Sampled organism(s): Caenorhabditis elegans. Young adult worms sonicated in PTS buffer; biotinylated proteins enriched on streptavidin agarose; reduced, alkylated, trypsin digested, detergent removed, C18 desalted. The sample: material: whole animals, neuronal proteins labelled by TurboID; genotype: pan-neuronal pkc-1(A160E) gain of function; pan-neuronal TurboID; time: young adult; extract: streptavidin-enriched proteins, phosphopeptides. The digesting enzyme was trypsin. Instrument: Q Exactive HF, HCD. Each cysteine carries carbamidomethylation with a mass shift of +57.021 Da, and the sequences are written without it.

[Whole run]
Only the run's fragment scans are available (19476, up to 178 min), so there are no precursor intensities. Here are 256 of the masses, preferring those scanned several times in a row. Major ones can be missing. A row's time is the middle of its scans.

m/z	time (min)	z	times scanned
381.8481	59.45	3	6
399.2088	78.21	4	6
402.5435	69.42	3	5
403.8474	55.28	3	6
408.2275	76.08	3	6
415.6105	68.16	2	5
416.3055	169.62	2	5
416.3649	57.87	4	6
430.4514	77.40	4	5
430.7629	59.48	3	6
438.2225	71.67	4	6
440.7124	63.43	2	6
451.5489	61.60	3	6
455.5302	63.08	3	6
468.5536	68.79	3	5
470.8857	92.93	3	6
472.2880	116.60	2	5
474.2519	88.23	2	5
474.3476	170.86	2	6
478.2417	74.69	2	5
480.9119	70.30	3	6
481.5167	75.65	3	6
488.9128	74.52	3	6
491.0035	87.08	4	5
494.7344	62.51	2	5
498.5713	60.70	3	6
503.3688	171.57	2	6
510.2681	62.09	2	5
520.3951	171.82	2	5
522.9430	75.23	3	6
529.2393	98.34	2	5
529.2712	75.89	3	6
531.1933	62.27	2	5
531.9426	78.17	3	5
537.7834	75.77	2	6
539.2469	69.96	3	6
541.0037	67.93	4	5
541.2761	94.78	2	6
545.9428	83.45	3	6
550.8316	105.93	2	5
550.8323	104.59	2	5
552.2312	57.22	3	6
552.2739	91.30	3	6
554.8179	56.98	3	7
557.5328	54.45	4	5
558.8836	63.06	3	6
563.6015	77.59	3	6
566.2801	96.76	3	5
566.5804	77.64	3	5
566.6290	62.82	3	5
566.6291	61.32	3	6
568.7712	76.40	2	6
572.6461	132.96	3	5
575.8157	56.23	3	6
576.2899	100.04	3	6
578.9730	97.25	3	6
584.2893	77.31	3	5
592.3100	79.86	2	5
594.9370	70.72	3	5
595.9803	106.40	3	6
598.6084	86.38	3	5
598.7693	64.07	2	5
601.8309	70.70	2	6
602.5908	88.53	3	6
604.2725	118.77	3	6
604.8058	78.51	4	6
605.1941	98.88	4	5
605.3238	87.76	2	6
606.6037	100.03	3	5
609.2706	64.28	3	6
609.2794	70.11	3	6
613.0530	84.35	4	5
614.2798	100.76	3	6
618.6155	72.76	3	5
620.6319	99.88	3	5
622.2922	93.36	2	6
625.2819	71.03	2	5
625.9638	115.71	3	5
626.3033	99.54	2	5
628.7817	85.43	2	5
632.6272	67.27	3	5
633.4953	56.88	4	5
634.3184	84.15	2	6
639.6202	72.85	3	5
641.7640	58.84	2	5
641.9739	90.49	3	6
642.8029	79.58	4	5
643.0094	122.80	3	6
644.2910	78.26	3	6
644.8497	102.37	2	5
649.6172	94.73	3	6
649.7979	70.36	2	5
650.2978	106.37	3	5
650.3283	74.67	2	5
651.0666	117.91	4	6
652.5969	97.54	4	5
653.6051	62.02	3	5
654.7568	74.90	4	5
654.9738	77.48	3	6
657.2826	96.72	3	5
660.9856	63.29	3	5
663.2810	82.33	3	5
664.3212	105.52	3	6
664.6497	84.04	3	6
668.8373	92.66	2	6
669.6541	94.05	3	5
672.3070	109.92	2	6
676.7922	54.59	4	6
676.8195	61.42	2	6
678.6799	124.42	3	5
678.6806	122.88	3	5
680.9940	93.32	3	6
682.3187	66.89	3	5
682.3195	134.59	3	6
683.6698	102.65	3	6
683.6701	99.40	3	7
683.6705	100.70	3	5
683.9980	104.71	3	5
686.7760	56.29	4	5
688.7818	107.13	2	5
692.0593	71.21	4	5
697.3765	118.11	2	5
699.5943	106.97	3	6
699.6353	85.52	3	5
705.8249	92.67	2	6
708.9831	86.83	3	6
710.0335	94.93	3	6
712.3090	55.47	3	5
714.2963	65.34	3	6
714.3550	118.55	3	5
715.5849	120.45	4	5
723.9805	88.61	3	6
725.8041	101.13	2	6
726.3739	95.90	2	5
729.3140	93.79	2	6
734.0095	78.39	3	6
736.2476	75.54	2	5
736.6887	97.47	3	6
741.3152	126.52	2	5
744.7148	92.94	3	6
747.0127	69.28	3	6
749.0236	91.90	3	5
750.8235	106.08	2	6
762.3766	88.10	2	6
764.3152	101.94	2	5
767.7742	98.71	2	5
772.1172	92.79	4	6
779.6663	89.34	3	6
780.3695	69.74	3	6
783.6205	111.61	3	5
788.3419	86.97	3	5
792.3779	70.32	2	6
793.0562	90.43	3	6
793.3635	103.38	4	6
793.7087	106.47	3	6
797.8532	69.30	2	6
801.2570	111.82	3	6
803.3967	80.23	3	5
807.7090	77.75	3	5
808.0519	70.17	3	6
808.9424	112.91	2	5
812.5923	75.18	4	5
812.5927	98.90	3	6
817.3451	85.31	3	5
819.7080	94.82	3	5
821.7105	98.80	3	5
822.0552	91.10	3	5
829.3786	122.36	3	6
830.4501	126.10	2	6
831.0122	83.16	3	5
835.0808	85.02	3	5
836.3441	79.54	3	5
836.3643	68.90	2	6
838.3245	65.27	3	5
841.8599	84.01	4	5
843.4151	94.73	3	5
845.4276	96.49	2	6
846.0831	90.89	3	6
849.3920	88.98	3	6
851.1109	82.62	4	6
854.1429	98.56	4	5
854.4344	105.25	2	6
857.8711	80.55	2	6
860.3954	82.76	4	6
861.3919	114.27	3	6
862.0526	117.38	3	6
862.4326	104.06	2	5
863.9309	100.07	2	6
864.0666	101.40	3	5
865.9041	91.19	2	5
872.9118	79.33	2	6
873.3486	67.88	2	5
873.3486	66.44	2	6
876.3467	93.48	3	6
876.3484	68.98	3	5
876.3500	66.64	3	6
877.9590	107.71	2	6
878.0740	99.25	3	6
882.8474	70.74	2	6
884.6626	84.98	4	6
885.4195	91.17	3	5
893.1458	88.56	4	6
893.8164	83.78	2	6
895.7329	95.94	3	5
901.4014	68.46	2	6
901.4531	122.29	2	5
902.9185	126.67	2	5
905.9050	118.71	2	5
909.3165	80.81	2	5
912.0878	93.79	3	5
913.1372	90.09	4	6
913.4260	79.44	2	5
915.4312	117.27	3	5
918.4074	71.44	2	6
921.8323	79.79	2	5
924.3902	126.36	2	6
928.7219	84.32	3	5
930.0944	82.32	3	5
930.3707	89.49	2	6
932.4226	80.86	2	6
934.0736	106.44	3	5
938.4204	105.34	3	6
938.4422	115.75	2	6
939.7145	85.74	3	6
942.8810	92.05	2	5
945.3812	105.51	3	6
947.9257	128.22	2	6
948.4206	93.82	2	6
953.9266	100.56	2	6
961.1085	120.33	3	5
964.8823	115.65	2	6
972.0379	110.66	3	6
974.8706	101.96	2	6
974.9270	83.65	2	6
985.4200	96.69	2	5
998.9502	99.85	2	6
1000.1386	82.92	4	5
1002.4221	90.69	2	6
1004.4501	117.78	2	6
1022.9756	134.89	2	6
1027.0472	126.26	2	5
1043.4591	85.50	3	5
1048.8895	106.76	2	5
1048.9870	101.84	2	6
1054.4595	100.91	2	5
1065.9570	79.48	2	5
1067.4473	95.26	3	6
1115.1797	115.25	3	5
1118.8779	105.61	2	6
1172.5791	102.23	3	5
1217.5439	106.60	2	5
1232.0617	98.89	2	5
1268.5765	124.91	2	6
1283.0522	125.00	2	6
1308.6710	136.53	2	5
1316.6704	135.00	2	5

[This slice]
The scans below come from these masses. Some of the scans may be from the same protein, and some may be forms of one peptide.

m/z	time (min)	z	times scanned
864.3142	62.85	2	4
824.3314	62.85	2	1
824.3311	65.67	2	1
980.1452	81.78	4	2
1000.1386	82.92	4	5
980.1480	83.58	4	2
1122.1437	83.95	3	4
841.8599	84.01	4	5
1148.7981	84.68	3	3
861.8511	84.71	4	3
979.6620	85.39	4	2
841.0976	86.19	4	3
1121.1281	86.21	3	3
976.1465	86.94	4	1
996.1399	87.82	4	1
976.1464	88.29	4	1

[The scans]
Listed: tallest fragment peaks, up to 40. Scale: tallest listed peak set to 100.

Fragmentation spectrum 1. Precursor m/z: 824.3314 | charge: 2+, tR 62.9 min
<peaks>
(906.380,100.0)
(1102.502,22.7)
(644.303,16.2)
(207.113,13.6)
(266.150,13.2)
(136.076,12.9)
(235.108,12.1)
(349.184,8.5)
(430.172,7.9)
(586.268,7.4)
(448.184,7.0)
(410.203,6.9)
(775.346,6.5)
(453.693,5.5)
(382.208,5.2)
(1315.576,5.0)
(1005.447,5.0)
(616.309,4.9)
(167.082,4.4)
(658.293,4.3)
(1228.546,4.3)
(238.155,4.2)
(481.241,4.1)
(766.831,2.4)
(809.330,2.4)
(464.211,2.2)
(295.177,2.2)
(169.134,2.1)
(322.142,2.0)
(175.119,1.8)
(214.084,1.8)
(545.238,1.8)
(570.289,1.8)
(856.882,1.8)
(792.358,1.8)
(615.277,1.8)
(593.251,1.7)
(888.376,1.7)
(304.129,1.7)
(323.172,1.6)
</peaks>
Fragment matches:
m/z 136.076: imm Y
m/z 175.119: y1
m/z 207.113: a2
m/z 235.108: b2
m/z 304.129: b3-H2O
m/z 322.142: b3
m/z 349.184: y3
m/z 448.184: b5-H3PO4
m/z 453.693: y8 2+
m/z 464.211: y4
m/z 545.238: b6-H3PO4
m/z 586.268: y11-H3PO4 2+
m/z 593.251: y5
m/z 644.303: b7-H3PO4
m/z 658.293: y13-H3PO4 2+
m/z 775.346: precursor-H3PO4 2+
m/z 809.330: y7
m/z 888.376: y8-H2O
m/z 906.380: y8
m/z 1005.447: y9
m/z 1102.502: y10
m/z 1228.546: y12-H3PO4
m/z 1315.576: y13-H3PO4
Rank 1: YASGS[Phospho]PVPSEEDSSR
Assignment confidence: confident
From: AO13 ankyrin (unc-44, Q17343)

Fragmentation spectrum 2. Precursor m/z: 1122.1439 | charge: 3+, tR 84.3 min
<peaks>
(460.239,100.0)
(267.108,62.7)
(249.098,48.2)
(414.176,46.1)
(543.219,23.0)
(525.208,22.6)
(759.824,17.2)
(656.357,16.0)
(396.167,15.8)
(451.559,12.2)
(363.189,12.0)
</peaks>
Fragment matches:
m/z 249.098: b2-H2O
m/z 267.108: b2
m/z 363.189: y3
m/z 396.167: b3-H2O
m/z 414.176: b3
m/z 460.239: y4
m/z 525.208: b4-H2O
m/z 543.219: b4
m/z 656.357: y6
m/z 759.824: b13 2+
Rank 1: EHFEPEDDHSPVVQTQEYSASES[Phospho]PVPSEK
Assignment confidence: tentative
Also possible: EHFEPEDDHSPVVQTQEYSAS[Phospho]ESPVPSEK [doubtful]; EHFEPEDDHSPVVQTQEYS[Phospho]ASESPVPSEK [doubtful]; EHFEPEDDHS[Phospho]PVVQTQEYSASESPVPSEK [doubtful]
From: AO13 ankyrin (unc-44, Q17343), if the peptide is right

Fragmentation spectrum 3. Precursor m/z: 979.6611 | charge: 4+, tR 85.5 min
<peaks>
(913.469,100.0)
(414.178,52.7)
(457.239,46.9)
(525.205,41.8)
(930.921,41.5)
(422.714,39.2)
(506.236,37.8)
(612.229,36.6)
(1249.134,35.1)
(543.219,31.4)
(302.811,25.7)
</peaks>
Fragment matches:
m/z 414.178: b3
m/z 457.239: y8-H3PO4 2+
m/z 506.236: y8 2+
m/z 525.205: b4-H2O
m/z 543.219: b4
m/z 612.229: b10 2+
m/z 913.469: y8-H3PO4
Rank 1: EHFEPEDDHSPVVQTQEYSASES[Phospho]PVPS[Phospho]EKSVER
Assignment confidence: doubtful
Also possible: EHFEPEDDHSPVVQTQEYSASES[Phospho]PVPSEKS[Phospho]VER [doubtful]; EHFEPEDDHS[Phospho]PVVQTQEYSASESPVPS[Phospho]EKSVER [doubtful]; EHFEPEDDHS[Phospho]PVVQTQEYSASESPVPSEKS[Phospho]VER [doubtful]
From: AO13 ankyrin (unc-44, Q17343), if the peptide is right

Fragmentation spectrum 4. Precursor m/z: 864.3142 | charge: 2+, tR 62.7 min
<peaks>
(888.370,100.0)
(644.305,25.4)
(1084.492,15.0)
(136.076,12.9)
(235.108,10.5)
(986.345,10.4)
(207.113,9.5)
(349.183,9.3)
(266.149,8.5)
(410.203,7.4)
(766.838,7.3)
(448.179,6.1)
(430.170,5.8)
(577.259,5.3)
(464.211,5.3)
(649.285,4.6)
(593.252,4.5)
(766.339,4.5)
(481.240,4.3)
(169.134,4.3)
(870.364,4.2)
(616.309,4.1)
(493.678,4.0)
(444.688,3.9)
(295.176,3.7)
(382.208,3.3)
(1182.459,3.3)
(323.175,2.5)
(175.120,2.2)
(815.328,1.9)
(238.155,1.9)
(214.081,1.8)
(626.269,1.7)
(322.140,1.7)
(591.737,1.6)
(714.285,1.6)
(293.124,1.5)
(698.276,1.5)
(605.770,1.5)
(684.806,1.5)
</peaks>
Compared with scan 1, the neutral mass is about 79.97 Da heavier. Shared peaks include that scan's b2, b3, y1, y3, y4 and y5. Moved by the same mass, divided by the ion's charge: that scan's y8 to 986.345, y8 2+ to 493.678, y10 to 1182.459.
Fragment matches:
m/z 136.076: imm Y
m/z 175.120: y1
m/z 207.113: a2
m/z 235.108: b2
m/z 322.140: b3
m/z 349.183: y3
m/z 444.688: y8-H3PO4 2+
m/z 448.179: b5-H3PO4
m/z 464.211: y4
m/z 493.678: y8 2+
m/z 591.737: y10 2+
m/z 593.252: y5
m/z 644.305: b7-H3PO4
m/z 698.276: y13-H3PO4 2+
m/z 815.328: precursor-H3PO4 2+
m/z 888.370: y8-H3PO4
m/z 986.345: y8
m/z 1084.492: y10-H3PO4
m/z 1182.459: y10
Rank 1: YASGS[Phospho]PVPS[Phospho]EEDSSR
Assignment confidence: fairly confident
From: AO13 ankyrin (unc-44, Q17343)

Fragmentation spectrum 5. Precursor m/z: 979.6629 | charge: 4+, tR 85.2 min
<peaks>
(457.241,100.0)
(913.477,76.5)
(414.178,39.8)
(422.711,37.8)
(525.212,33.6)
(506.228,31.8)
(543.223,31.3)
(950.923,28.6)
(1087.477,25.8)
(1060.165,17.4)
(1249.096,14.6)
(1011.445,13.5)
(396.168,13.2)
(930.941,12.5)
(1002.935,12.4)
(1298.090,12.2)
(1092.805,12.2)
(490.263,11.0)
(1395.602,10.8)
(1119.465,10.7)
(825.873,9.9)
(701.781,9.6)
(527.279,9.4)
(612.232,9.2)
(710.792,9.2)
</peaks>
Fragment matches:
m/z 396.168: b3-H2O
m/z 414.178: b3
m/z 457.241: y8-H3PO4 2+
m/z 490.263: y4
m/z 506.228: y8 2+
m/z 525.212: b4-H2O
m/z 543.223: b4
m/z 612.232: b10 2+
m/z 825.873: y15-H3PO4 2+
m/z 913.477: y8-H3PO4
m/z 1002.935: b17 2+
m/z 1011.445: y8
m/z 1092.805: y28 3+
m/z 1119.465: b19-NH3 2+
m/z 1298.090: y23-H3PO4 2+
Rank 1: EHFEPEDDHSPVVQTQEYSASES[Phospho]PVPS[Phospho]EKSVER
Assignment confidence: tentative
Also possible: EHFEPEDDHSPVVQTQEYSAS[Phospho]ESPVPS[Phospho]EKSVER [doubtful]; EHFEPEDDHSPVVQTQEYS[Phospho]ASESPVPS[Phospho]EKSVER [doubtful]
From: AO13 ankyrin (unc-44, Q17343)

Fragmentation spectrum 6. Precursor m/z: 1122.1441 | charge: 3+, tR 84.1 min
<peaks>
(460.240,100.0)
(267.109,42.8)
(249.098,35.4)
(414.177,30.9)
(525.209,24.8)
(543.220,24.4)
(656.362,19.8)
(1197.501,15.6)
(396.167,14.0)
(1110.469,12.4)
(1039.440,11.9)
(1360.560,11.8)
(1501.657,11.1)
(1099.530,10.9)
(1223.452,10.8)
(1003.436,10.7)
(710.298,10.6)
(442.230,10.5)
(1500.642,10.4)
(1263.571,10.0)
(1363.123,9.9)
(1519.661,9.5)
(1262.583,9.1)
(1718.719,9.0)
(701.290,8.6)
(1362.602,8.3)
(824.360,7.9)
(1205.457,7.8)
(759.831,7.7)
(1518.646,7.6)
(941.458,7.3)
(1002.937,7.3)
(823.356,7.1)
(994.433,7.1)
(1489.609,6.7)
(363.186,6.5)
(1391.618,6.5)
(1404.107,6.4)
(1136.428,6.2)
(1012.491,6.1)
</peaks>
Fragment matches:
m/z 249.098: b2-H2O
m/z 267.109: b2
m/z 363.186: y3
m/z 396.167: b3-H2O
m/z 414.177: b3
m/z 442.230: y4-H2O
m/z 460.240: y4
m/z 525.209: b4-H2O
m/z 543.220: b4
m/z 656.362: y6
m/z 701.290: b12-H2O 2+
m/z 710.298: b12 2+
m/z 759.831: b13 2+
m/z 823.356: y7
m/z 941.458: y9-H3PO4
m/z 994.433: b17-NH3 2+
m/z 1002.937: b17 2+
m/z 1003.436: b17 2+ 13C
m/z 1012.491: y10-H3PO4
m/z 1039.440: y9
m/z 1099.530: y11-H3PO4
m/z 1110.469: y10
m/z 1136.428: b9
m/z 1197.501: y11
m/z 1205.457: b10-H2O
m/z 1223.452: b10
m/z 1262.583: y12-H3PO4
m/z 1360.560: y12
m/z 1362.602: y25-H3PO4 2+
m/z 1391.618: y13-H3PO4
m/z 1404.107: b25-H3PO4 2+
m/z 1489.609: y13
m/z 1500.642: b13-H2O
m/z 1501.657: b13-H2O 13C
m/z 1518.646: b13
m/z 1519.661: b13 13C
m/z 1718.719: y15
Rank 1: EHFEPEDDHSPVVQTQEYSASES[Phospho]PVPSEK
Assignment confidence: fairly confident
From: AO13 ankyrin (unc-44, Q17343)

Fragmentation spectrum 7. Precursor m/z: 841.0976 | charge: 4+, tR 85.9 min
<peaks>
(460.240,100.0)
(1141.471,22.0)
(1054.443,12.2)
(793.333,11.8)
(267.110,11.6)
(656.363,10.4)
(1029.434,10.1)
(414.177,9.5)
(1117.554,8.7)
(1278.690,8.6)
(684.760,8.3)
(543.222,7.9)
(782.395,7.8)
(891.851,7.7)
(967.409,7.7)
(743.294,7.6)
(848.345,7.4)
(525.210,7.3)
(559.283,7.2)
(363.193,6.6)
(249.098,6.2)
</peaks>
Fragment matches:
m/z 249.098: b2-H2O
m/z 267.110: b2
m/z 363.193: y3
m/z 414.177: b3
m/z 460.240: y4
m/z 525.210: b4-H2O
m/z 543.222: b4
m/z 656.363: y6
m/z 684.760: b11-H2O 2+
m/z 743.294: b12 2+
m/z 782.395: y8-H3PO4
m/z 848.345: b14-H2O 2+
m/z 891.851: b15-H2O 2+
m/z 967.409: y9
m/z 1029.434: b17 2+
m/z 1054.443: y10
m/z 1141.471: y11
Rank 1: EHFEPEDDHSYVVESQEYSSSGS[Phospho]PVPSEK
Assignment confidence: leaning
Also possible: EHFEPEDDHSYVVESQEYSSS[Phospho]GSPVPSEK [doubtful]
From: AO13 ankyrin (unc-44, Q17343)

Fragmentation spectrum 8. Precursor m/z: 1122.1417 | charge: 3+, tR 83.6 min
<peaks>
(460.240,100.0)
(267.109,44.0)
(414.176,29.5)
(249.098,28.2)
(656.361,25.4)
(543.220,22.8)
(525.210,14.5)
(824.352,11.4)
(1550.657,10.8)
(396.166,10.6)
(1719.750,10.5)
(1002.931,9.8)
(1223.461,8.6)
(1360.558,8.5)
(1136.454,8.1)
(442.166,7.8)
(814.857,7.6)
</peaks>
The same precursor as scan 6. The peaks in common include that scan's b2, b3, b4, b10, b17 2+, y4, y6 and y12.
Fragment matches:
m/z 249.098: b2-H2O
m/z 267.109: b2
m/z 396.166: b3-H2O
m/z 414.176: b3
m/z 460.240: y4
m/z 525.210: b4-H2O
m/z 543.220: b4
m/z 656.361: y6
m/z 814.857: b14-H2O 2+
m/z 1002.931: b17 2+
m/z 1223.461: b10
m/z 1360.558: y12
Rank 1: EHFEPEDDHSPVVQTQEYSASES[Phospho]PVPSEK
Assignment confidence: tentative
Also possible: EHFEPEDDHSPVVQTQEYSAS[Phospho]ESPVPSEK [doubtful]; EHFEPEDDHSPVVQTQEYS[Phospho]ASESPVPSEK [doubtful]
From: AO13 ankyrin (unc-44, Q17343)

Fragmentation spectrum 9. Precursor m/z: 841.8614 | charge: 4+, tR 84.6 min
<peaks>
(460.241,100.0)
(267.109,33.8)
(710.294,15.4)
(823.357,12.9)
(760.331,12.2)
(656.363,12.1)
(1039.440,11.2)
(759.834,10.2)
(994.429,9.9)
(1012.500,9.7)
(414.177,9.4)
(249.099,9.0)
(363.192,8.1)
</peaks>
The same neutral mass as scan 6, at another charge. Shared peaks include scan 6's b3, b12 2+, b13 2+, y3, y4, y6, y7 and y9.
Fragment matches:
m/z 249.099: b2-H2O
m/z 267.109: b2
m/z 363.192: y3
m/z 414.177: b3
m/z 460.241: y4
m/z 656.363: y6
m/z 710.294: b12 2+
m/z 759.834: b13 2+
m/z 760.331: b13 2+ 13C
m/z 823.357: y7
m/z 994.429: b17-NH3 2+
m/z 1012.500: y10-H3PO4
m/z 1039.440: y9
Rank 1: EHFEPEDDHSPVVQTQEYSASES[Phospho]PVPSEK
Assignment confidence: fairly confident
From: AO13 ankyrin (unc-44, Q17343)

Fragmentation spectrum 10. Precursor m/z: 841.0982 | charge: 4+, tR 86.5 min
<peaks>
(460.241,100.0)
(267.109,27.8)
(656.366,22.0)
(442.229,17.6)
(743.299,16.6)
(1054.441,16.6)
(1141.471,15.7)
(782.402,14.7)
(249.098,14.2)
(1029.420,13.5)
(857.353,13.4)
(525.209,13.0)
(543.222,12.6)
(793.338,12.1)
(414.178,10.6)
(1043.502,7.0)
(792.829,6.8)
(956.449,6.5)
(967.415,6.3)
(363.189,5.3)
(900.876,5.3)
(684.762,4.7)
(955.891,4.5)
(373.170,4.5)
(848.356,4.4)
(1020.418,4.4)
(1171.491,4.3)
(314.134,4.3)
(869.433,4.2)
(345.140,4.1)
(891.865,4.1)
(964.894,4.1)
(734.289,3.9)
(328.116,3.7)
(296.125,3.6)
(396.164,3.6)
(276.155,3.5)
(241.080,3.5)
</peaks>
Fragment matches:
m/z 249.098: b2-H2O
m/z 267.109: b2
m/z 276.155: y2
m/z 296.125: internal PSE-H2O
m/z 314.134: internal PSE
m/z 345.140: internal ESQ
m/z 363.189: y3
m/z 396.164: b3-H2O
m/z 414.178: b3
m/z 442.229: y4-H2O
m/z 460.241: y4
m/z 525.209: b4-H2O
m/z 543.222: b4
m/z 656.366: y6
m/z 684.762: b11-H2O 2+
m/z 734.289: b12-H2O 2+
m/z 743.299: b12 2+
m/z 782.402: y8-H3PO4
m/z 792.829: b13 2+
m/z 848.356: b14-H2O 2+
m/z 857.353: b14 2+
m/z 869.433: y9-H3PO4
m/z 891.865: b15-H2O 2+
m/z 900.876: b15 2+
m/z 955.891: b16-H2O 2+
m/z 964.894: b16 2+
m/z 967.415: y9
m/z 1020.418: b17-H2O 2+
m/z 1029.420: b17 2+
m/z 1043.502: y11-H3PO4
m/z 1054.441: y10
m/z 1141.471: y11
Rank 1: EHFEPEDDHSYVVESQEYSSSGS[Phospho]PVPSEK
Assignment confidence: fairly confident
From: AO13 ankyrin (unc-44, Q17343)

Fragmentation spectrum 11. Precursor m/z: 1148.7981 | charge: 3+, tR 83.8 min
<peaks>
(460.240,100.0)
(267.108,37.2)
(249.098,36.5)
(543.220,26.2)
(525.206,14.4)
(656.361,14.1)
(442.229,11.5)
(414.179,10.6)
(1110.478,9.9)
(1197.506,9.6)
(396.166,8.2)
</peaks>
Relative to scan 9, this peptide measures about 79.96 Da heavier. The peaks in common include that scan's b2, b3, y4 and y6.
Fragment matches:
m/z 249.098: b2-H2O
m/z 267.108: b2
m/z 396.166: b3-H2O
m/z 414.179: b3
m/z 442.229: y4-H2O
m/z 460.240: y4
m/z 525.206: b4-H2O
m/z 543.220: b4
m/z 656.361: y6
m/z 1110.478: y10
m/z 1197.506: y11
Rank 1: EHFEPEDDHS[Phospho]PVVQTQEYSASES[Phospho]PVPSEK
Assignment confidence: tentative
Also possible: EHFEPEDDHS[Phospho]PVVQTQEYSAS[Phospho]ESPVPSEK [doubtful]; EHFEPEDDHS[Phospho]PVVQTQEYS[Phospho]ASESPVPSEK [doubtful]
From: AO13 ankyrin (unc-44, Q17343), if the peptide is right

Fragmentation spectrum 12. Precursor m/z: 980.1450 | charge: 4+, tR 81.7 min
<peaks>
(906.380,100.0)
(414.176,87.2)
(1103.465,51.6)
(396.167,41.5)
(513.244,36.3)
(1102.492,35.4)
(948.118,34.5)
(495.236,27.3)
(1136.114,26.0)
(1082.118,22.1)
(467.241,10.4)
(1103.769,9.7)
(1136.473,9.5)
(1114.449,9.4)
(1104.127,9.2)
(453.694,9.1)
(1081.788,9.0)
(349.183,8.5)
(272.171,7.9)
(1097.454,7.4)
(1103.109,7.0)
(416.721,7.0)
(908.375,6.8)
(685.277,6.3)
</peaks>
Fragment matches:
m/z 349.183: y3
m/z 396.167: b3-H2O
m/z 414.176: b3
m/z 453.694: y8 2+
m/z 495.236: b4-H2O
m/z 513.244: b4
m/z 906.380: y8
m/z 1102.492: y10
Rank 1: EHFVPDDEIDSEHM[Oxidation]NESDKYASGS[Phospho]PVPSEEDSSR
Assignment confidence: doubtful
Also possible: EHFVPDDEIDSEHM[Oxidation]NESDKYAS[Phospho]GSPVPSEEDSSR [doubtful]; EHFVPDDEIDSEHM[Oxidation]NESDKY[Phospho]ASGSPVPSEEDSSR [doubtful]; EHFVPDDEIDSEHM[Oxidation]NES[Phospho]DKYASGSPVPSEEDSSR [doubtful]
From: AO13 ankyrin (unc-44, Q17343), if the peptide is right

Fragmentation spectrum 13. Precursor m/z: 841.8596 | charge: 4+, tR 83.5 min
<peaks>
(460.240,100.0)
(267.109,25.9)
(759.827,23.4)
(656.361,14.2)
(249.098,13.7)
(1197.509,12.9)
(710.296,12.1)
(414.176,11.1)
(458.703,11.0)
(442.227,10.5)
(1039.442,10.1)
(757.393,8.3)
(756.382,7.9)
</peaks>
Same neutral mass as scan 6, in a different charge state. Shared peaks include that scan's b2, b3, b12 2+, b13 2+, y4, y6, y9 and y11.
Fragment matches:
m/z 249.098: b2-H2O
m/z 267.109: b2
m/z 414.176: b3
m/z 442.227: y4-H2O
m/z 460.240: y4
m/z 656.361: y6
m/z 710.296: b12 2+
m/z 759.827: b13 2+
m/z 1039.442: y9
m/z 1197.509: y11
Rank 1: EHFEPEDDHSPVVQTQEYSASES[Phospho]PVPSEK
Assignment confidence: leaning
Also possible: EHFEPEDDHSPVVQTQEYSAS[Phospho]ESPVPSEK [doubtful]
From: AO13 ankyrin (unc-44, Q17343)

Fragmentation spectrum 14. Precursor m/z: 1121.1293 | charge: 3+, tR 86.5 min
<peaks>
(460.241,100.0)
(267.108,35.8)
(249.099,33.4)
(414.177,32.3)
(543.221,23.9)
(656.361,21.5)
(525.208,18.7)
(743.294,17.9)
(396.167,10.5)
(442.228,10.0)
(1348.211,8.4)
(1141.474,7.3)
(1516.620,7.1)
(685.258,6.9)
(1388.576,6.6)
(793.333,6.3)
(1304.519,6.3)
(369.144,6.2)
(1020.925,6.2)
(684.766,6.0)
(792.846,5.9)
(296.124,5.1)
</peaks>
Fragment matches:
m/z 249.099: b2-H2O
m/z 267.108: b2
m/z 396.167: b3-H2O
m/z 414.177: b3
m/z 442.228: y4-H2O
m/z 460.241: y4
m/z 525.208: b4-H2O
m/z 543.221: b4
m/z 656.361: y6
m/z 684.766: b11-H2O 2+
m/z 743.294: b12 2+
m/z 792.846: b13 2+
m/z 1020.925: b17-NH3 2+
m/z 1141.474: y11
m/z 1304.519: y12
Rank 1: EHFEPEDDHSYVVESQEYSSSGS[Phospho]PVPSEK
Assignment confidence: tentative
Also possible: EHFEPEDDHSYVVESQEYSSS[Phospho]GSPVPSEK [doubtful]; EHFEPEDDHSYVVESQEYSS[Phospho]SGSPVPSEK [doubtful]; EHFEPEDDHSYVVESQEYS[Phospho]SSGSPVPSEK [doubtful]
From: AO13 ankyrin (unc-44, Q17343)

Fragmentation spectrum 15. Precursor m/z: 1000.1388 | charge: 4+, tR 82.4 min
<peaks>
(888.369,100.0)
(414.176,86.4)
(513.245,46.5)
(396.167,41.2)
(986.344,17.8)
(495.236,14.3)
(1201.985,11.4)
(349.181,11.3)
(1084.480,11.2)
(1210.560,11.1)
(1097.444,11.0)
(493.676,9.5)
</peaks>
Fragment matches:
m/z 349.181: y3
m/z 396.167: b3-H2O
m/z 414.176: b3
m/z 493.676: y8 2+
m/z 495.236: b4-H2O
m/z 513.245: b4
m/z 888.369: y8-H3PO4
m/z 986.344: y8
m/z 1084.480: y10-H3PO4
Rank 1: EHFVPDDEIDSEHM[Oxidation]NESDKYASGS[Phospho]PVPS[Phospho]EEDSSR
Assignment confidence: doubtful
Also possible: EHFVPDDEIDSEHM[Oxidation]NESDKYAS[Phospho]GSPVPS[Phospho]EEDSSR [doubtful]; EHFVPDDEIDSEHM[Oxidation]NESDKYASGS[Phospho]PVPSEEDS[Phospho]SR [doubtful]; EHFVPDDEIDSEHM[Oxidation]NESDKYASGS[Phospho]PVPSEEDSS[Phospho]R [doubtful]
From: AO13 ankyrin (unc-44, Q17343), if the peptide is right

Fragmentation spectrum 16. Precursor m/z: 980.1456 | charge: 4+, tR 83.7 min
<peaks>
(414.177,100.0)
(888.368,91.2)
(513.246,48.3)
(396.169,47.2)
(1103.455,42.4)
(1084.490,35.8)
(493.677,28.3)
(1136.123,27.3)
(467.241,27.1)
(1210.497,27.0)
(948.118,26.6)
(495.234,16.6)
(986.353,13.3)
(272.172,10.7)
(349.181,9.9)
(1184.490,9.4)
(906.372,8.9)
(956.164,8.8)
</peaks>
Fragment matches:
m/z 349.181: y3
m/z 396.169: b3-H2O
m/z 414.177: b3
m/z 493.677: y8 2+
m/z 495.234: b4-H2O
m/z 513.246: b4
m/z 888.368: y16 2+
m/z 906.372: b15 2+
m/z 986.353: y8
m/z 1084.490: y10-H3PO4
m/z 1184.490: y21 2+
Rank 1: EHFVPDDEIDSEHM[Oxidation]NESDKYASGSPVPS[Phospho]EEDSSR
Assignment confidence: doubtful
Also possible: EHFVPDDEIDSEHM[Oxidation]NESDKYASGSPVPSEEDS[Phospho]SR [doubtful]; EHFVPDDEIDSEHM[Oxidation]NESDKYASGSPVPSEEDSS[Phospho]R [doubtful]
From: AO13 ankyrin (unc-44, Q17343), if the peptide is right

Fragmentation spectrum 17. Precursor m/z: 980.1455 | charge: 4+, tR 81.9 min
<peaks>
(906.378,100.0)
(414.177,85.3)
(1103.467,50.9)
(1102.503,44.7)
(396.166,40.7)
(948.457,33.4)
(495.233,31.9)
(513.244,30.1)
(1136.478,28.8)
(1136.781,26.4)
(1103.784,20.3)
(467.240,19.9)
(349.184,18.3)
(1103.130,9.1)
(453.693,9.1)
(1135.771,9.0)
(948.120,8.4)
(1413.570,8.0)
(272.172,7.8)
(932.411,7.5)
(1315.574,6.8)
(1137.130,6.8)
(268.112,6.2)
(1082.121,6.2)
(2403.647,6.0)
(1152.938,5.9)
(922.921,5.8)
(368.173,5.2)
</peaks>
Fragment matches:
m/z 349.184: y3
m/z 396.166: b3-H2O
m/z 414.177: b3
m/z 453.693: y8 2+
m/z 495.233: b4-H2O
m/z 513.244: b4
m/z 906.378: y8
m/z 1102.503: y10
m/z 1135.771: y30 3+
m/z 1315.574: y13-H3PO4
m/z 1413.570: b12
Rank 1: EHFVPDDEIDSEHM[Oxidation]NESDKYASGS[Phospho]PVPSEEDSSR
Assignment confidence: doubtful
Also possible: EHFVPDDEIDSEHM[Oxidation]NESDKYAS[Phospho]GSPVPSEEDSSR [doubtful]; EHFVPDDEIDSEHM[Oxidation]NES[Phospho]DKYASGSPVPSEEDSSR [doubtful]; EHFVPDDEIDSEHM[Oxidation]NESDKY[Phospho]ASGSPVPSEEDSSR [doubtful]
From: AO13 ankyrin (unc-44, Q17343), if the peptide is right

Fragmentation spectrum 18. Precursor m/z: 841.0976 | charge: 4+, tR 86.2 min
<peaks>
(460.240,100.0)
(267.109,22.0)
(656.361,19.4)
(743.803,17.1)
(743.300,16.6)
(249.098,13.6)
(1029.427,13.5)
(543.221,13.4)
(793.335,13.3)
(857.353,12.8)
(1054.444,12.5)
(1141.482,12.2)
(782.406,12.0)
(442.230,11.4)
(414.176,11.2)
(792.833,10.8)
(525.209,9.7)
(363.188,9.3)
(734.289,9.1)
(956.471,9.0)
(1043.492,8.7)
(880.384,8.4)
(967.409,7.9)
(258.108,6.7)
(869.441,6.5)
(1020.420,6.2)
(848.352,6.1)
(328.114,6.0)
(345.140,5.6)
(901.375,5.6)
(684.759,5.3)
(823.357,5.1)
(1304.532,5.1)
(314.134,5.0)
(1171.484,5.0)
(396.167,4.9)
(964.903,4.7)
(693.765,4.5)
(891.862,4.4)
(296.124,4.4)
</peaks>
The same precursor as scan 10 and at about the same time. Recurring here: scan 10's b16 2+, b17 2+, y3, y4, y6, y9, y10 and y11.
Fragment matches:
m/z 249.098: b2-H2O
m/z 258.108: internal QE
m/z 267.109: b2
m/z 296.124: internal PSE-H2O
m/z 314.134: internal PSE
m/z 345.140: internal ESQ
m/z 363.188: y3
m/z 396.167: b3-H2O
m/z 414.176: b3
m/z 442.230: y4-H2O
m/z 460.240: y4
m/z 525.209: b4-H2O
m/z 543.221: b4
m/z 656.361: y6
m/z 684.759: b11-H2O 2+
m/z 693.765: b11 2+
m/z 734.289: b12-H2O 2+
m/z 743.300: b12 2+
m/z 743.803: b12 2+ 13C
m/z 782.406: y8-H3PO4
m/z 792.833: b13 2+
m/z 793.335: b13 2+ 13C
m/z 823.357: y7
m/z 848.352: b14-H2O 2+
m/z 857.353: b14 2+
m/z 869.441: y9-H3PO4
m/z 880.384: y8
m/z 891.862: b15-H2O 2+
m/z 956.471: y10-H3PO4
m/z 964.903: b16 2+
m/z 967.409: y9
m/z 1020.420: b17-H2O 2+
m/z 1029.427: b17 2+
m/z 1043.492: y11-H3PO4
m/z 1054.444: y10
m/z 1141.482: y11
m/z 1304.532: y12
Rank 1: EHFEPEDDHSYVVESQEYSSSGS[Phospho]PVPSEK
Assignment confidence: confident
From: AO13 ankyrin (unc-44, Q17343)

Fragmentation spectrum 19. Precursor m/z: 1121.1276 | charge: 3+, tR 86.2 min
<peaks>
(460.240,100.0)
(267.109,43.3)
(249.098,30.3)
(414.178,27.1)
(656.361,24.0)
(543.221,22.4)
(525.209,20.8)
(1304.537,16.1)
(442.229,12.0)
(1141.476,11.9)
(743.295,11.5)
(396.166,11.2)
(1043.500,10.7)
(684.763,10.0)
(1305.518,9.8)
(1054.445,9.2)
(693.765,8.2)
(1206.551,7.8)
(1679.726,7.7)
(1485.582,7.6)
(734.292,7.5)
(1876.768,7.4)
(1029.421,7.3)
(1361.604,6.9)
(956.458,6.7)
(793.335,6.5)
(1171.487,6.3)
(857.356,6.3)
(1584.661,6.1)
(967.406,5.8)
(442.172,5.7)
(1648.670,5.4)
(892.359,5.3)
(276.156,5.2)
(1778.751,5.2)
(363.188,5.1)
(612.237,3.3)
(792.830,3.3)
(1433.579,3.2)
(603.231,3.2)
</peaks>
The same neutral mass as scan 18, in a different charge state and at about the same time. Shared peaks include that scan's b17 2+, y3, y4, y6, y9, y10, y11 and y12.
Fragment matches:
m/z 249.098: b2-H2O
m/z 267.109: b2
m/z 276.156: y2
m/z 363.188: y3
m/z 396.166: b3-H2O
m/z 414.178: b3
m/z 442.229: y4-H2O
m/z 460.240: y4
m/z 525.209: b4-H2O
m/z 543.221: b4
m/z 603.231: b10-H2O 2+
m/z 612.237: b10 2+
m/z 656.361: y6
m/z 684.763: b11-H2O 2+
m/z 693.765: b11 2+
m/z 734.292: b12-H2O 2+
m/z 743.295: b12 2+
m/z 792.830: b13 2+
m/z 857.356: b14 2+
m/z 956.458: y10-H3PO4
m/z 967.406: y9
m/z 1029.421: b17 2+
m/z 1043.500: y11-H3PO4
m/z 1054.445: y10
m/z 1141.476: y11
m/z 1206.551: y12-H3PO4
m/z 1304.537: y12
m/z 1433.579: y13
m/z 1485.582: b12
m/z 1584.661: b13
m/z 1648.670: y15
m/z 1679.726: y16-H3PO4
m/z 1876.768: y17
Rank 1: EHFEPEDDHSYVVESQEYSSSGS[Phospho]PVPSEK
Assignment confidence: leaning
Also possible: EHFEPEDDHSYVVESQEYSSS[Phospho]GSPVPSEK [doubtful]
From: AO13 ankyrin (unc-44, Q17343)

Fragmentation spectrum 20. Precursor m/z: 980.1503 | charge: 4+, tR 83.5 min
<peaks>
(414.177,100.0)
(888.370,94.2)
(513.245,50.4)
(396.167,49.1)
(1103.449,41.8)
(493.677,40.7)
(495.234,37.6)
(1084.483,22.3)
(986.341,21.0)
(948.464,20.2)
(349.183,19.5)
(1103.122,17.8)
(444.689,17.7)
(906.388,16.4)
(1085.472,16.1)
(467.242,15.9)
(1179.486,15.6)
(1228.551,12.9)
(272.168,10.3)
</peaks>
Fragment matches:
m/z 349.183: y3
m/z 396.167: b3-H2O
m/z 414.177: b3
m/z 444.689: y8-H3PO4 2+
m/z 493.677: y8 2+
m/z 495.234: b4-H2O
m/z 513.245: b4
m/z 888.370: y16 2+
m/z 986.341: y8
m/z 1084.483: y10-H3PO4
m/z 1179.486: b10-H2O
m/z 1228.551: y12-H3PO4
Rank 1: EHFVPDDEIDSEHM[Oxidation]NESDKYASGSPVPS[Phospho]EEDSSR
Assignment confidence: tentative
Also possible: EHFVPDDEIDSEHM[Oxidation]NESDKYASGS[Phospho]PVPSEEDSSR [doubtful]
From: AO13 ankyrin (unc-44, Q17343), if the peptide is right

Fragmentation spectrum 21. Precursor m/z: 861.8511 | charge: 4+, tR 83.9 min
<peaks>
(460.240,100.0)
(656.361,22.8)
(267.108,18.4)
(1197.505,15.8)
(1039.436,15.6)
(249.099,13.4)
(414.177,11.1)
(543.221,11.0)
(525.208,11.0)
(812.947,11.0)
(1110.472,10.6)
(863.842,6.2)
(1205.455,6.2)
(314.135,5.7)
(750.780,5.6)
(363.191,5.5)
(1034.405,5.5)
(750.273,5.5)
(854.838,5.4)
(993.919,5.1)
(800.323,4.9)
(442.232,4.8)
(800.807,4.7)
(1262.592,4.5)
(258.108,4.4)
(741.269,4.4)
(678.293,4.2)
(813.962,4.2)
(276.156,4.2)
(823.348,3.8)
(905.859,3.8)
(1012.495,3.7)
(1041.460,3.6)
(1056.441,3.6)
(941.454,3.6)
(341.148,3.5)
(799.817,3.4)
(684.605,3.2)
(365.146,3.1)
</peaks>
Relative to scan 9, this peptide measures about 79.96 Da heavier. The peaks in common include that scan's b2, b3, y3, y4, y6 and y9. Moved by the same mass, divided by the ion's charge: that scan's b12 2+ to 750.273, b13 2+ to 799.817.
Fragment matches:
m/z 249.099: b2-H2O
m/z 258.108: internal QE
m/z 267.108: b2
m/z 276.156: y2
m/z 314.135: internal PSE
m/z 363.191: y3
m/z 414.177: b3
m/z 442.232: y4-H2O
m/z 460.240: y4
m/z 525.208: b4-H2O
m/z 543.221: b4
m/z 656.361: y6
m/z 741.269: b12-H2O 2+
m/z 750.273: b12 2+
m/z 750.780: b12 2+ 13C
m/z 799.817: b13 2+
m/z 800.323: b13 2+ 13C
m/z 854.838: b14-H2O 2+
m/z 863.842: b14 2+
m/z 905.859: b15-NH3 2+
m/z 941.454: y9-H3PO4
m/z 993.919: b17-H3PO4 2+
m/z 1012.495: y10-H3PO4
m/z 1034.405: b17-NH3 2+
m/z 1039.436: y9
m/z 1110.472: y10
m/z 1197.505: y11
m/z 1205.455: b10-H3PO4
m/z 1262.592: y12-H3PO4
Rank 1: EHFEPEDDHS[Phospho]PVVQTQEYSASES[Phospho]PVPSEK
Assignment confidence: fairly confident
From: AO13 ankyrin (unc-44, Q17343)

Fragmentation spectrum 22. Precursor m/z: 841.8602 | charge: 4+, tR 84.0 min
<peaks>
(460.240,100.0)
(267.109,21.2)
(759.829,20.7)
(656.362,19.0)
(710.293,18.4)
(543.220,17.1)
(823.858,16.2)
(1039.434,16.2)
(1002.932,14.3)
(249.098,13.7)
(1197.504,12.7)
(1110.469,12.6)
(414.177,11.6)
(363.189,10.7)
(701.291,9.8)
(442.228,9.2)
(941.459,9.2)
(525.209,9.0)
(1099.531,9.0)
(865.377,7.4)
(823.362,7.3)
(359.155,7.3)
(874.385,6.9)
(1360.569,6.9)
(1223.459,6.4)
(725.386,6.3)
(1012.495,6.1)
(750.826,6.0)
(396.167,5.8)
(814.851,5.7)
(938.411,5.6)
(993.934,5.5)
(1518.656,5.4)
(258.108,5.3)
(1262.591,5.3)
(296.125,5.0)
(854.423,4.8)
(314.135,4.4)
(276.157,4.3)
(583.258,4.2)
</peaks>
The same neutral mass as scan 6, in a different charge state and at about the same time. Recurring here: scan 6's y3, y4, y6, y7, y9, y10, y11 and y12.
Fragment matches:
m/z 249.098: b2-H2O
m/z 258.108: internal QE
m/z 267.109: b2
m/z 276.157: y2
m/z 296.125: internal PSE-H2O
m/z 314.135: internal PSE
m/z 359.155: internal TQE
m/z 363.189: y3
m/z 396.167: b3-H2O
m/z 414.177: b3
m/z 442.228: y4-H2O
m/z 460.240: y4
m/z 525.209: b4-H2O
m/z 543.220: b4
m/z 583.258: b15 3+
m/z 656.362: y6
m/z 701.291: b12-H2O 2+
m/z 710.293: b12 2+
m/z 725.386: y7-H3PO4
m/z 750.826: b13-H2O 2+
m/z 759.829: b13 2+
m/z 814.851: b14-H2O 2+
m/z 823.362: y7
m/z 823.858: b14 2+
m/z 854.423: y8-H3PO4
m/z 865.377: b15-H2O 2+
m/z 874.385: b15 2+
m/z 938.411: b16 2+
m/z 941.459: y9-H3PO4
m/z 993.934: b17-H2O 2+
m/z 1002.932: b17 2+
m/z 1012.495: y10-H3PO4
m/z 1039.434: y9
m/z 1099.531: y11-H3PO4
m/z 1110.469: y10
m/z 1197.504: y11
m/z 1223.459: b10
m/z 1262.591: y12-H3PO4
m/z 1360.569: y12
m/z 1518.656: b13
Rank 1: EHFEPEDDHSPVVQTQEYSASES[Phospho]PVPSEK
Assignment confidence: confident
From: AO13 ankyrin (unc-44, Q17343)

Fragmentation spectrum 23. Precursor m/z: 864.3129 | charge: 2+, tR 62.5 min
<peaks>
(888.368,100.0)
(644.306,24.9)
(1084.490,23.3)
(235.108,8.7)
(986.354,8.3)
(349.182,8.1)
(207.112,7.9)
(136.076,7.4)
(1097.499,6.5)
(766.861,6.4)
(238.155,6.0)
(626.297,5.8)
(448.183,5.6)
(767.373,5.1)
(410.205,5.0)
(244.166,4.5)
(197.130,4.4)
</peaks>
The same precursor as scan 4 and at about the same time. The peaks in common include that scan's b2, y3 and y8.
Fragment matches:
m/z 136.076: imm Y
m/z 197.130: internal PV
m/z 207.112: a2
m/z 235.108: b2
m/z 349.182: y3
m/z 448.183: b5-H3PO4
m/z 644.306: b7-H3PO4
m/z 888.368: y8-H3PO4
m/z 986.354: y8
m/z 1084.490: y10-H3PO4
Rank 1: YASGS[Phospho]PVPS[Phospho]EEDSSR
Assignment confidence: tentative
Also possible: YAS[Phospho]GSPVPS[Phospho]EEDSSR [doubtful]; YASGS[Phospho]PVPSEEDS[Phospho]SR [doubtful]
From: AO13 ankyrin (unc-44, Q17343), if the peptide is right

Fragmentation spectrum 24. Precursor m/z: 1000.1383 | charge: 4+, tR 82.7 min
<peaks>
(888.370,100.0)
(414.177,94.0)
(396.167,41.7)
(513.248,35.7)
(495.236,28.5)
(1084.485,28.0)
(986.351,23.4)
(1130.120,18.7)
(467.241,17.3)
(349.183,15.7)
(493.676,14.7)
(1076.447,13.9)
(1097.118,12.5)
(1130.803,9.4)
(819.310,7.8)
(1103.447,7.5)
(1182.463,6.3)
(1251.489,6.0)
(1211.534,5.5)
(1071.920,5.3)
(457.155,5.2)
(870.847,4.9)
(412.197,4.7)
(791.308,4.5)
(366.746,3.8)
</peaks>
Fragment matches:
m/z 349.183: y3
m/z 396.167: b3-H2O
m/z 414.177: b3
m/z 457.155: internal PDDE
m/z 493.676: y8 2+
m/z 495.236: b4-H2O
m/z 513.248: b4
m/z 791.308: y7-H3PO4
m/z 888.370: y8-H3PO4
m/z 986.351: y8
m/z 1071.920: b18 2+
m/z 1084.485: y10-H3PO4
m/z 1182.463: y10
m/z 1251.489: y11-H3PO4
Rank 1: EHFVPDDEIDSEHM[Oxidation]NESDKYASGS[Phospho]PVPS[Phospho]EEDSSR
Assignment confidence: tentative
Also possible: EHFVPDDEIDSEHM[Oxidation]NESDKYAS[Phospho]GSPVPS[Phospho]EEDSSR [doubtful]
From: AO13 ankyrin (unc-44, Q17343), if the peptide is right

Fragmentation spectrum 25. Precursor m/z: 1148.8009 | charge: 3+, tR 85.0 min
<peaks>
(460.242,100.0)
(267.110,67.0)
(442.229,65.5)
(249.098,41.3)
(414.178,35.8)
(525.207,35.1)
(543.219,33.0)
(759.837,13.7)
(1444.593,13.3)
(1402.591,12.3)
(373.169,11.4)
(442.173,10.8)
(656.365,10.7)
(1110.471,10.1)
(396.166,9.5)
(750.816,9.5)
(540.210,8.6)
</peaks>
Fragment matches:
m/z 249.098: b2-H2O
m/z 267.110: b2
m/z 396.166: b3-H2O
m/z 414.178: b3
m/z 442.229: y4-H2O
m/z 460.242: y4
m/z 525.207: b4-H2O
m/z 543.219: b4
m/z 656.365: y6
m/z 759.837: b13 2+
m/z 1110.471: y10
m/z 1402.591: y25-H3PO4 2+
Rank 1: EHFEPEDDHSPVVQTQEYS[Phospho]ASES[Phospho]PVPSEK
Assignment confidence: doubtful
Also possible: EHFEPEDDHS[Phospho]PVVQTQEYSASES[Phospho]PVPSEK [doubtful]; EHFEPEDDHSPVVQTQEYSAS[Phospho]ES[Phospho]PVPSEK [doubtful]; EHFEPEDDHSPVVQTQEY[Phospho]SASES[Phospho]PVPSEK [doubtful]
From: AO13 ankyrin (unc-44, Q17343), if the peptide is right

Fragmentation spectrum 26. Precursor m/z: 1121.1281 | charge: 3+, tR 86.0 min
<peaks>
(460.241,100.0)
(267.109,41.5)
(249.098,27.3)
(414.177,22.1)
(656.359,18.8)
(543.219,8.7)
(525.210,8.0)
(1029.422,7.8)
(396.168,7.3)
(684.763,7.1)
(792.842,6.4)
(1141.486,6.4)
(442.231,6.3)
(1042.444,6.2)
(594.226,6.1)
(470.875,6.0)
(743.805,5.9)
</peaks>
Fragment matches:
m/z 249.098: b2-H2O
m/z 267.109: b2
m/z 396.168: b3-H2O
m/z 414.177: b3
m/z 442.231: y4-H2O
m/z 460.241: y4
m/z 525.210: b4-H2O
m/z 543.219: b4
m/z 656.359: y6
m/z 684.763: b11-H2O 2+
m/z 792.842: b13 2+
m/z 1029.422: b17 2+
m/z 1141.486: y11
Rank 1: EHFEPEDDHSYVVESQEYSSSGS[Phospho]PVPSEK
Assignment confidence: tentative
Also possible: EHFEPEDDHSYVVESQEYSSS[Phospho]GSPVPSEK [doubtful]; EHFEPEDDHSYVVESQEYSS[Phospho]SGSPVPSEK [doubtful]; EHFEPEDDHSYVVESQEYS[Phospho]SSGSPVPSEK [doubtful]
From: AO13 ankyrin (unc-44, Q17343)

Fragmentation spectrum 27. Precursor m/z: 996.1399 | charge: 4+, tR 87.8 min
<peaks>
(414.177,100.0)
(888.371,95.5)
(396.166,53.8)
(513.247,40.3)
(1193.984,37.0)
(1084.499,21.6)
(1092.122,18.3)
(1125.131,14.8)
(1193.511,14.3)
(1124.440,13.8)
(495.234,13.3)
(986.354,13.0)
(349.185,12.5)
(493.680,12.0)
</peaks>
Fragment matches:
m/z 349.185: y3
m/z 396.166: b3-H2O
m/z 414.177: b3
m/z 493.680: y8 2+
m/z 495.234: b4-H2O
m/z 513.247: b4
m/z 888.371: y8-H3PO4
m/z 986.354: y8
m/z 1084.499: y10-H3PO4
Rank 1: EHFVPDDEIDSEHMNESDKYASGS[Phospho]PVPS[Phospho]EEDSSR
Assignment confidence: doubtful
Also possible: EHFVPDDEIDSEHMNESDKYAS[Phospho]GSPVPS[Phospho]EEDSSR [doubtful]; EHFVPDDEIDSEHMNESDKY[Phospho]ASGSPVPS[Phospho]EEDSSR [doubtful]
From: AO13 ankyrin (unc-44, Q17343), if the peptide is right

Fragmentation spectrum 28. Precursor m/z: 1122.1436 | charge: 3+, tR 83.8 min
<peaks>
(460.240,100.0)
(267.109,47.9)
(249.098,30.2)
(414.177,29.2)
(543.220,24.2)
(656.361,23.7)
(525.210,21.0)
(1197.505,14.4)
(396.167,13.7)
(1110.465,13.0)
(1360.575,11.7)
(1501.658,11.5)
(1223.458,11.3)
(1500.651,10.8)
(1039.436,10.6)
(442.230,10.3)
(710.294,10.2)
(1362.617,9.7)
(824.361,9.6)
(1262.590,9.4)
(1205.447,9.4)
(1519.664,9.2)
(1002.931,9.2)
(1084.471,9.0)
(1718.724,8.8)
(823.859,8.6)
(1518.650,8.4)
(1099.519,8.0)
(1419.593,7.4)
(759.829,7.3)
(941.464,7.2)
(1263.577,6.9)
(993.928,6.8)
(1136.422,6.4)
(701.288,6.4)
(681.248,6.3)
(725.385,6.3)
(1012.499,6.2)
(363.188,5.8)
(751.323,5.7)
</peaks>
The same precursor as scan 6 and at about the same time. Recurring here: that scan's y3, y4, y6, y9, y10, y11, y12 and y15.
Fragment matches:
m/z 249.098: b2-H2O
m/z 267.109: b2
m/z 363.188: y3
m/z 396.167: b3-H2O
m/z 414.177: b3
m/z 442.230: y4-H2O
m/z 460.240: y4
m/z 525.210: b4-H2O
m/z 543.220: b4
m/z 656.361: y6
m/z 681.248: internal PEDDHS
m/z 701.288: b12-H2O 2+
m/z 710.294: b12 2+
m/z 725.385: y7-H3PO4
m/z 759.829: b13 2+
m/z 823.859: b14 2+
m/z 824.361: b14 2+ 13C
m/z 941.464: y9-H3PO4
m/z 993.928: b17-H2O 2+
m/z 1002.931: b17 2+
m/z 1012.499: y10-H3PO4
m/z 1039.436: y9
m/z 1084.471: b18 2+
m/z 1099.519: y11-H3PO4
m/z 1110.465: y10
m/z 1136.422: b9
m/z 1197.505: y11
m/z 1205.447: b10-H2O
m/z 1223.458: b10
m/z 1262.590: y12-H3PO4
m/z 1360.575: y12
m/z 1362.617: y25-H3PO4 2+
m/z 1419.593: b12
m/z 1500.651: b13-H2O
m/z 1501.658: b13-H2O 13C
m/z 1518.650: b13
m/z 1519.664: b13 13C
m/z 1718.724: y15
Rank 1: EHFEPEDDHSPVVQTQEYSASES[Phospho]PVPSEK
Assignment confidence: fairly confident
From: AO13 ankyrin (unc-44, Q17343)

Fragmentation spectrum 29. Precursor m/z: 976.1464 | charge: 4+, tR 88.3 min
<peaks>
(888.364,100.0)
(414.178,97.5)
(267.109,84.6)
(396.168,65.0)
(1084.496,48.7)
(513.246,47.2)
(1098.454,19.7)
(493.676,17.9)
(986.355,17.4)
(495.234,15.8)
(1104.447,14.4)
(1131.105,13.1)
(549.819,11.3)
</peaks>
Fragment matches:
m/z 267.109: b2
m/z 396.168: b3-H2O
m/z 414.178: b3
m/z 493.676: y8 2+
m/z 495.234: b4-H2O
m/z 513.246: b4
m/z 986.355: y8
m/z 1084.496: y10-H3PO4
Rank 1: EHFVPDDEIDSEHMNESDKYASGSPVPSEEDS[Phospho]SR
Assignment confidence: doubtful
Also possible: EHFVPDDEIDSEHMNESDKYASGSPVPSEEDSS[Phospho]R [doubtful]; EHFVPDDEIDSEHMNESDKYASGSPVPS[Phospho]EEDSSR [doubtful]
From: AO13 ankyrin (unc-44, Q17343), if the peptide is right

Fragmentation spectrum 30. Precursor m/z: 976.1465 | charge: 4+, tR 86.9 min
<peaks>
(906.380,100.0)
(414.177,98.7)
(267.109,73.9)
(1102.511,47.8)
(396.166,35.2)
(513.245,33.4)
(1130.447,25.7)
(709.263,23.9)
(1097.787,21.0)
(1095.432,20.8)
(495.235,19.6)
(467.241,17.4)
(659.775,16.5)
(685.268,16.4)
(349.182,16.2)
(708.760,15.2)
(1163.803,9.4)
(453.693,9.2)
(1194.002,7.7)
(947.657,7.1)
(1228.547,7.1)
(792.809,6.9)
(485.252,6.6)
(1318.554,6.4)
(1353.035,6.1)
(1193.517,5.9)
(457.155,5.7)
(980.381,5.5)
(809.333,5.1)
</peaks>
Relative to scan 1, the neutral mass is about 2253.91 Da heavier. Shared peaks include that scan's y3, y7, y8, y8 2+ and y10.
Fragment matches:
m/z 267.109: b2
m/z 349.182: y3
m/z 396.166: b3-H2O
m/z 414.177: b3
m/z 453.693: y8 2+
m/z 457.155: internal PDDE
m/z 485.252: a4
m/z 495.235: b4-H2O
m/z 513.245: b4
m/z 685.268: internal PDDEID
m/z 809.333: y7
m/z 906.380: y8
m/z 1102.511: y10
m/z 1130.447: y30 3+
m/z 1228.547: y12-H3PO4
m/z 1353.035: y24 2+
Rank 1: EHFVPDDEIDSEHMNESDKYASGS[Phospho]PVPSEEDSSR
Assignment confidence: leaning
Also possible: EHFVPDDEIDSEHMNESDKYAS[Phospho]GSPVPSEEDSSR [doubtful]; EHFVPDDEIDSEHMNES[Phospho]DKYASGSPVPSEEDSSR [doubtful]; EHFVPDDEIDS[Phospho]EHMNESDKYASGSPVPSEEDSSR [doubtful]
From: AO13 ankyrin (unc-44, Q17343)

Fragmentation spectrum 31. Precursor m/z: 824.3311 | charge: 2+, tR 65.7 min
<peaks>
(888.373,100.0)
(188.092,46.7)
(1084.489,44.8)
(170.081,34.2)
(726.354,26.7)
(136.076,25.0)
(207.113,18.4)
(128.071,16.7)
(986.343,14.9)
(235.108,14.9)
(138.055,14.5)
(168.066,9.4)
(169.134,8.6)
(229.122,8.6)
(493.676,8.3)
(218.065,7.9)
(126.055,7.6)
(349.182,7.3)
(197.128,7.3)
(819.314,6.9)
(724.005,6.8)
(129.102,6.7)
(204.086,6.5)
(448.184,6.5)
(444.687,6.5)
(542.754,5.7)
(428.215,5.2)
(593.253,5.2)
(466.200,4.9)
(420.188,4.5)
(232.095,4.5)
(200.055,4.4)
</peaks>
The same precursor as scan 1, but 3 min later. A modification may sit on another residue here, which would move the fragments between the two sites. Recurring here: scan 1's b2, y3 and y5.
Fragment matches:
m/z 136.076: imm Y
m/z 169.134: internal PV-CO
m/z 197.128: internal PV
m/z 207.113: a2
m/z 232.095: internal SGS
m/z 235.108: b2
m/z 349.182: y3
m/z 444.687: y8-H3PO4 2+
m/z 448.184: b5-H2O
m/z 493.676: y8 2+
m/z 542.754: y10-H3PO4 2+
m/z 593.253: y5
m/z 888.373: y8-H3PO4
m/z 986.343: y8
m/z 1084.489: y10-H3PO4
Rank 1: YASGSPVPS[Phospho]EEDSSR
Assignment confidence: fairly confident
From: AO13 ankyrin (unc-44, Q17343)

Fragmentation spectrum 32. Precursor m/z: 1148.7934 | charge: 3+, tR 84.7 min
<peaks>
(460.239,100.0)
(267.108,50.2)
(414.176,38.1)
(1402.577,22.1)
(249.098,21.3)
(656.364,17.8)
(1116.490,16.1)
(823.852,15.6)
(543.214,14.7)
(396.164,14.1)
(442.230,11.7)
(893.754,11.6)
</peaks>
Fragment matches:
m/z 249.098: b2-H2O
m/z 267.108: b2
m/z 396.164: b3-H2O
m/z 414.176: b3
m/z 442.230: y4-H2O
m/z 460.239: y4
m/z 543.214: b4
m/z 656.364: y6
Rank 1: EHFEPEDDHS[Phospho]PVVQTQEYSASES[Phospho]PVPSEK
Assignment confidence: doubtful
Also possible: EHFEPEDDHSPVVQTQEYS[Phospho]ASES[Phospho]PVPSEK [doubtful]; EHFEPEDDHSPVVQTQEYSAS[Phospho]ES[Phospho]PVPSEK [doubtful]; EHFEPEDDHSPVVQTQEY[Phospho]SASES[Phospho]PVPSEK [doubtful]
From: AO13 ankyrin (unc-44, Q17343), if the peptide is right

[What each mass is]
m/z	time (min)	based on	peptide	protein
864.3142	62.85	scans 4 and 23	YASGS[Phospho]PVPS[Phospho]EEDSSR	unc-44
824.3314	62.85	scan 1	YASGS[Phospho]PVPSEEDSSR	unc-44
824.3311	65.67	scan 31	YASGSPVPS[Phospho]EEDSSR	unc-44
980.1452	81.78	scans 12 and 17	EHFVPDDEIDSEHM[Oxidation]NESDKYASGS[Phospho]PVPSEEDSSR (only a guess)	unc-44, if the peptide is right
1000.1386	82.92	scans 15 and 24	EHFVPDDEIDSEHM[Oxidation]NESDKYASGS[Phospho]PVPS[Phospho]EEDSSR (only a guess)	unc-44, if the peptide is right
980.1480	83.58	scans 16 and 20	EHFVPDDEIDSEHM[Oxidation]NESDKYASGSPVPS[Phospho]EEDSSR (only a guess)	unc-44, if the peptide is right
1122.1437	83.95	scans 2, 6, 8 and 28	EHFEPEDDHSPVVQTQEYSASES[Phospho]PVPSEK	unc-44
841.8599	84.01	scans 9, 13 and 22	EHFEPEDDHSPVVQTQEYSASES[Phospho]PVPSEK	unc-44
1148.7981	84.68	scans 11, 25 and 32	EHFEPEDDHS[Phospho]PVVQTQEYSASES[Phospho]PVPSEK (uncertain)	unc-44, if the peptide is right
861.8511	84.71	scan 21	EHFEPEDDHS[Phospho]PVVQTQEYSASES[Phospho]PVPSEK	unc-44
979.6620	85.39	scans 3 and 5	EHFEPEDDHSPVVQTQEYSASES[Phospho]PVPS[Phospho]EKSVER (site uncertain)	unc-44
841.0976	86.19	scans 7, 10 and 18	EHFEPEDDHSYVVESQEYSSSGS[Phospho]PVPSEK	unc-44
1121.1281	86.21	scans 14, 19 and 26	EHFEPEDDHSYVVESQEYSSSGS[Phospho]PVPSEK (site uncertain)	unc-44
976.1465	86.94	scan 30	EHFVPDDEIDSEHMNESDKYASGS[Phospho]PVPSEEDSSR (site uncertain)	unc-44
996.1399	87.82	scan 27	EHFVPDDEIDSEHMNESDKYASGS[Phospho]PVPS[Phospho]EEDSSR (only a guess)	unc-44, if the peptide is right
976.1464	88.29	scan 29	EHFVPDDEIDSEHMNESDKYASGSPVPSEEDS[Phospho]SR (only a guess)	unc-44, if the peptide is right

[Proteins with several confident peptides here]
- Scans 1, 4, 5, 6, 7, 8, 9, 10, 13, 14, 18, 19, 21, 22, 26, 28, 30 and 31: 5 peptides of AO13 ankyrin (unc-44, Q17343). These scans cover residues 4095-4123, 4186-4219 and 4232-4264 of its 6994 residues. Scans 2, 3, 11, 12, 15, 16, 17, 20, 23, 24, 25, 27, 29 and 32 may belong here too.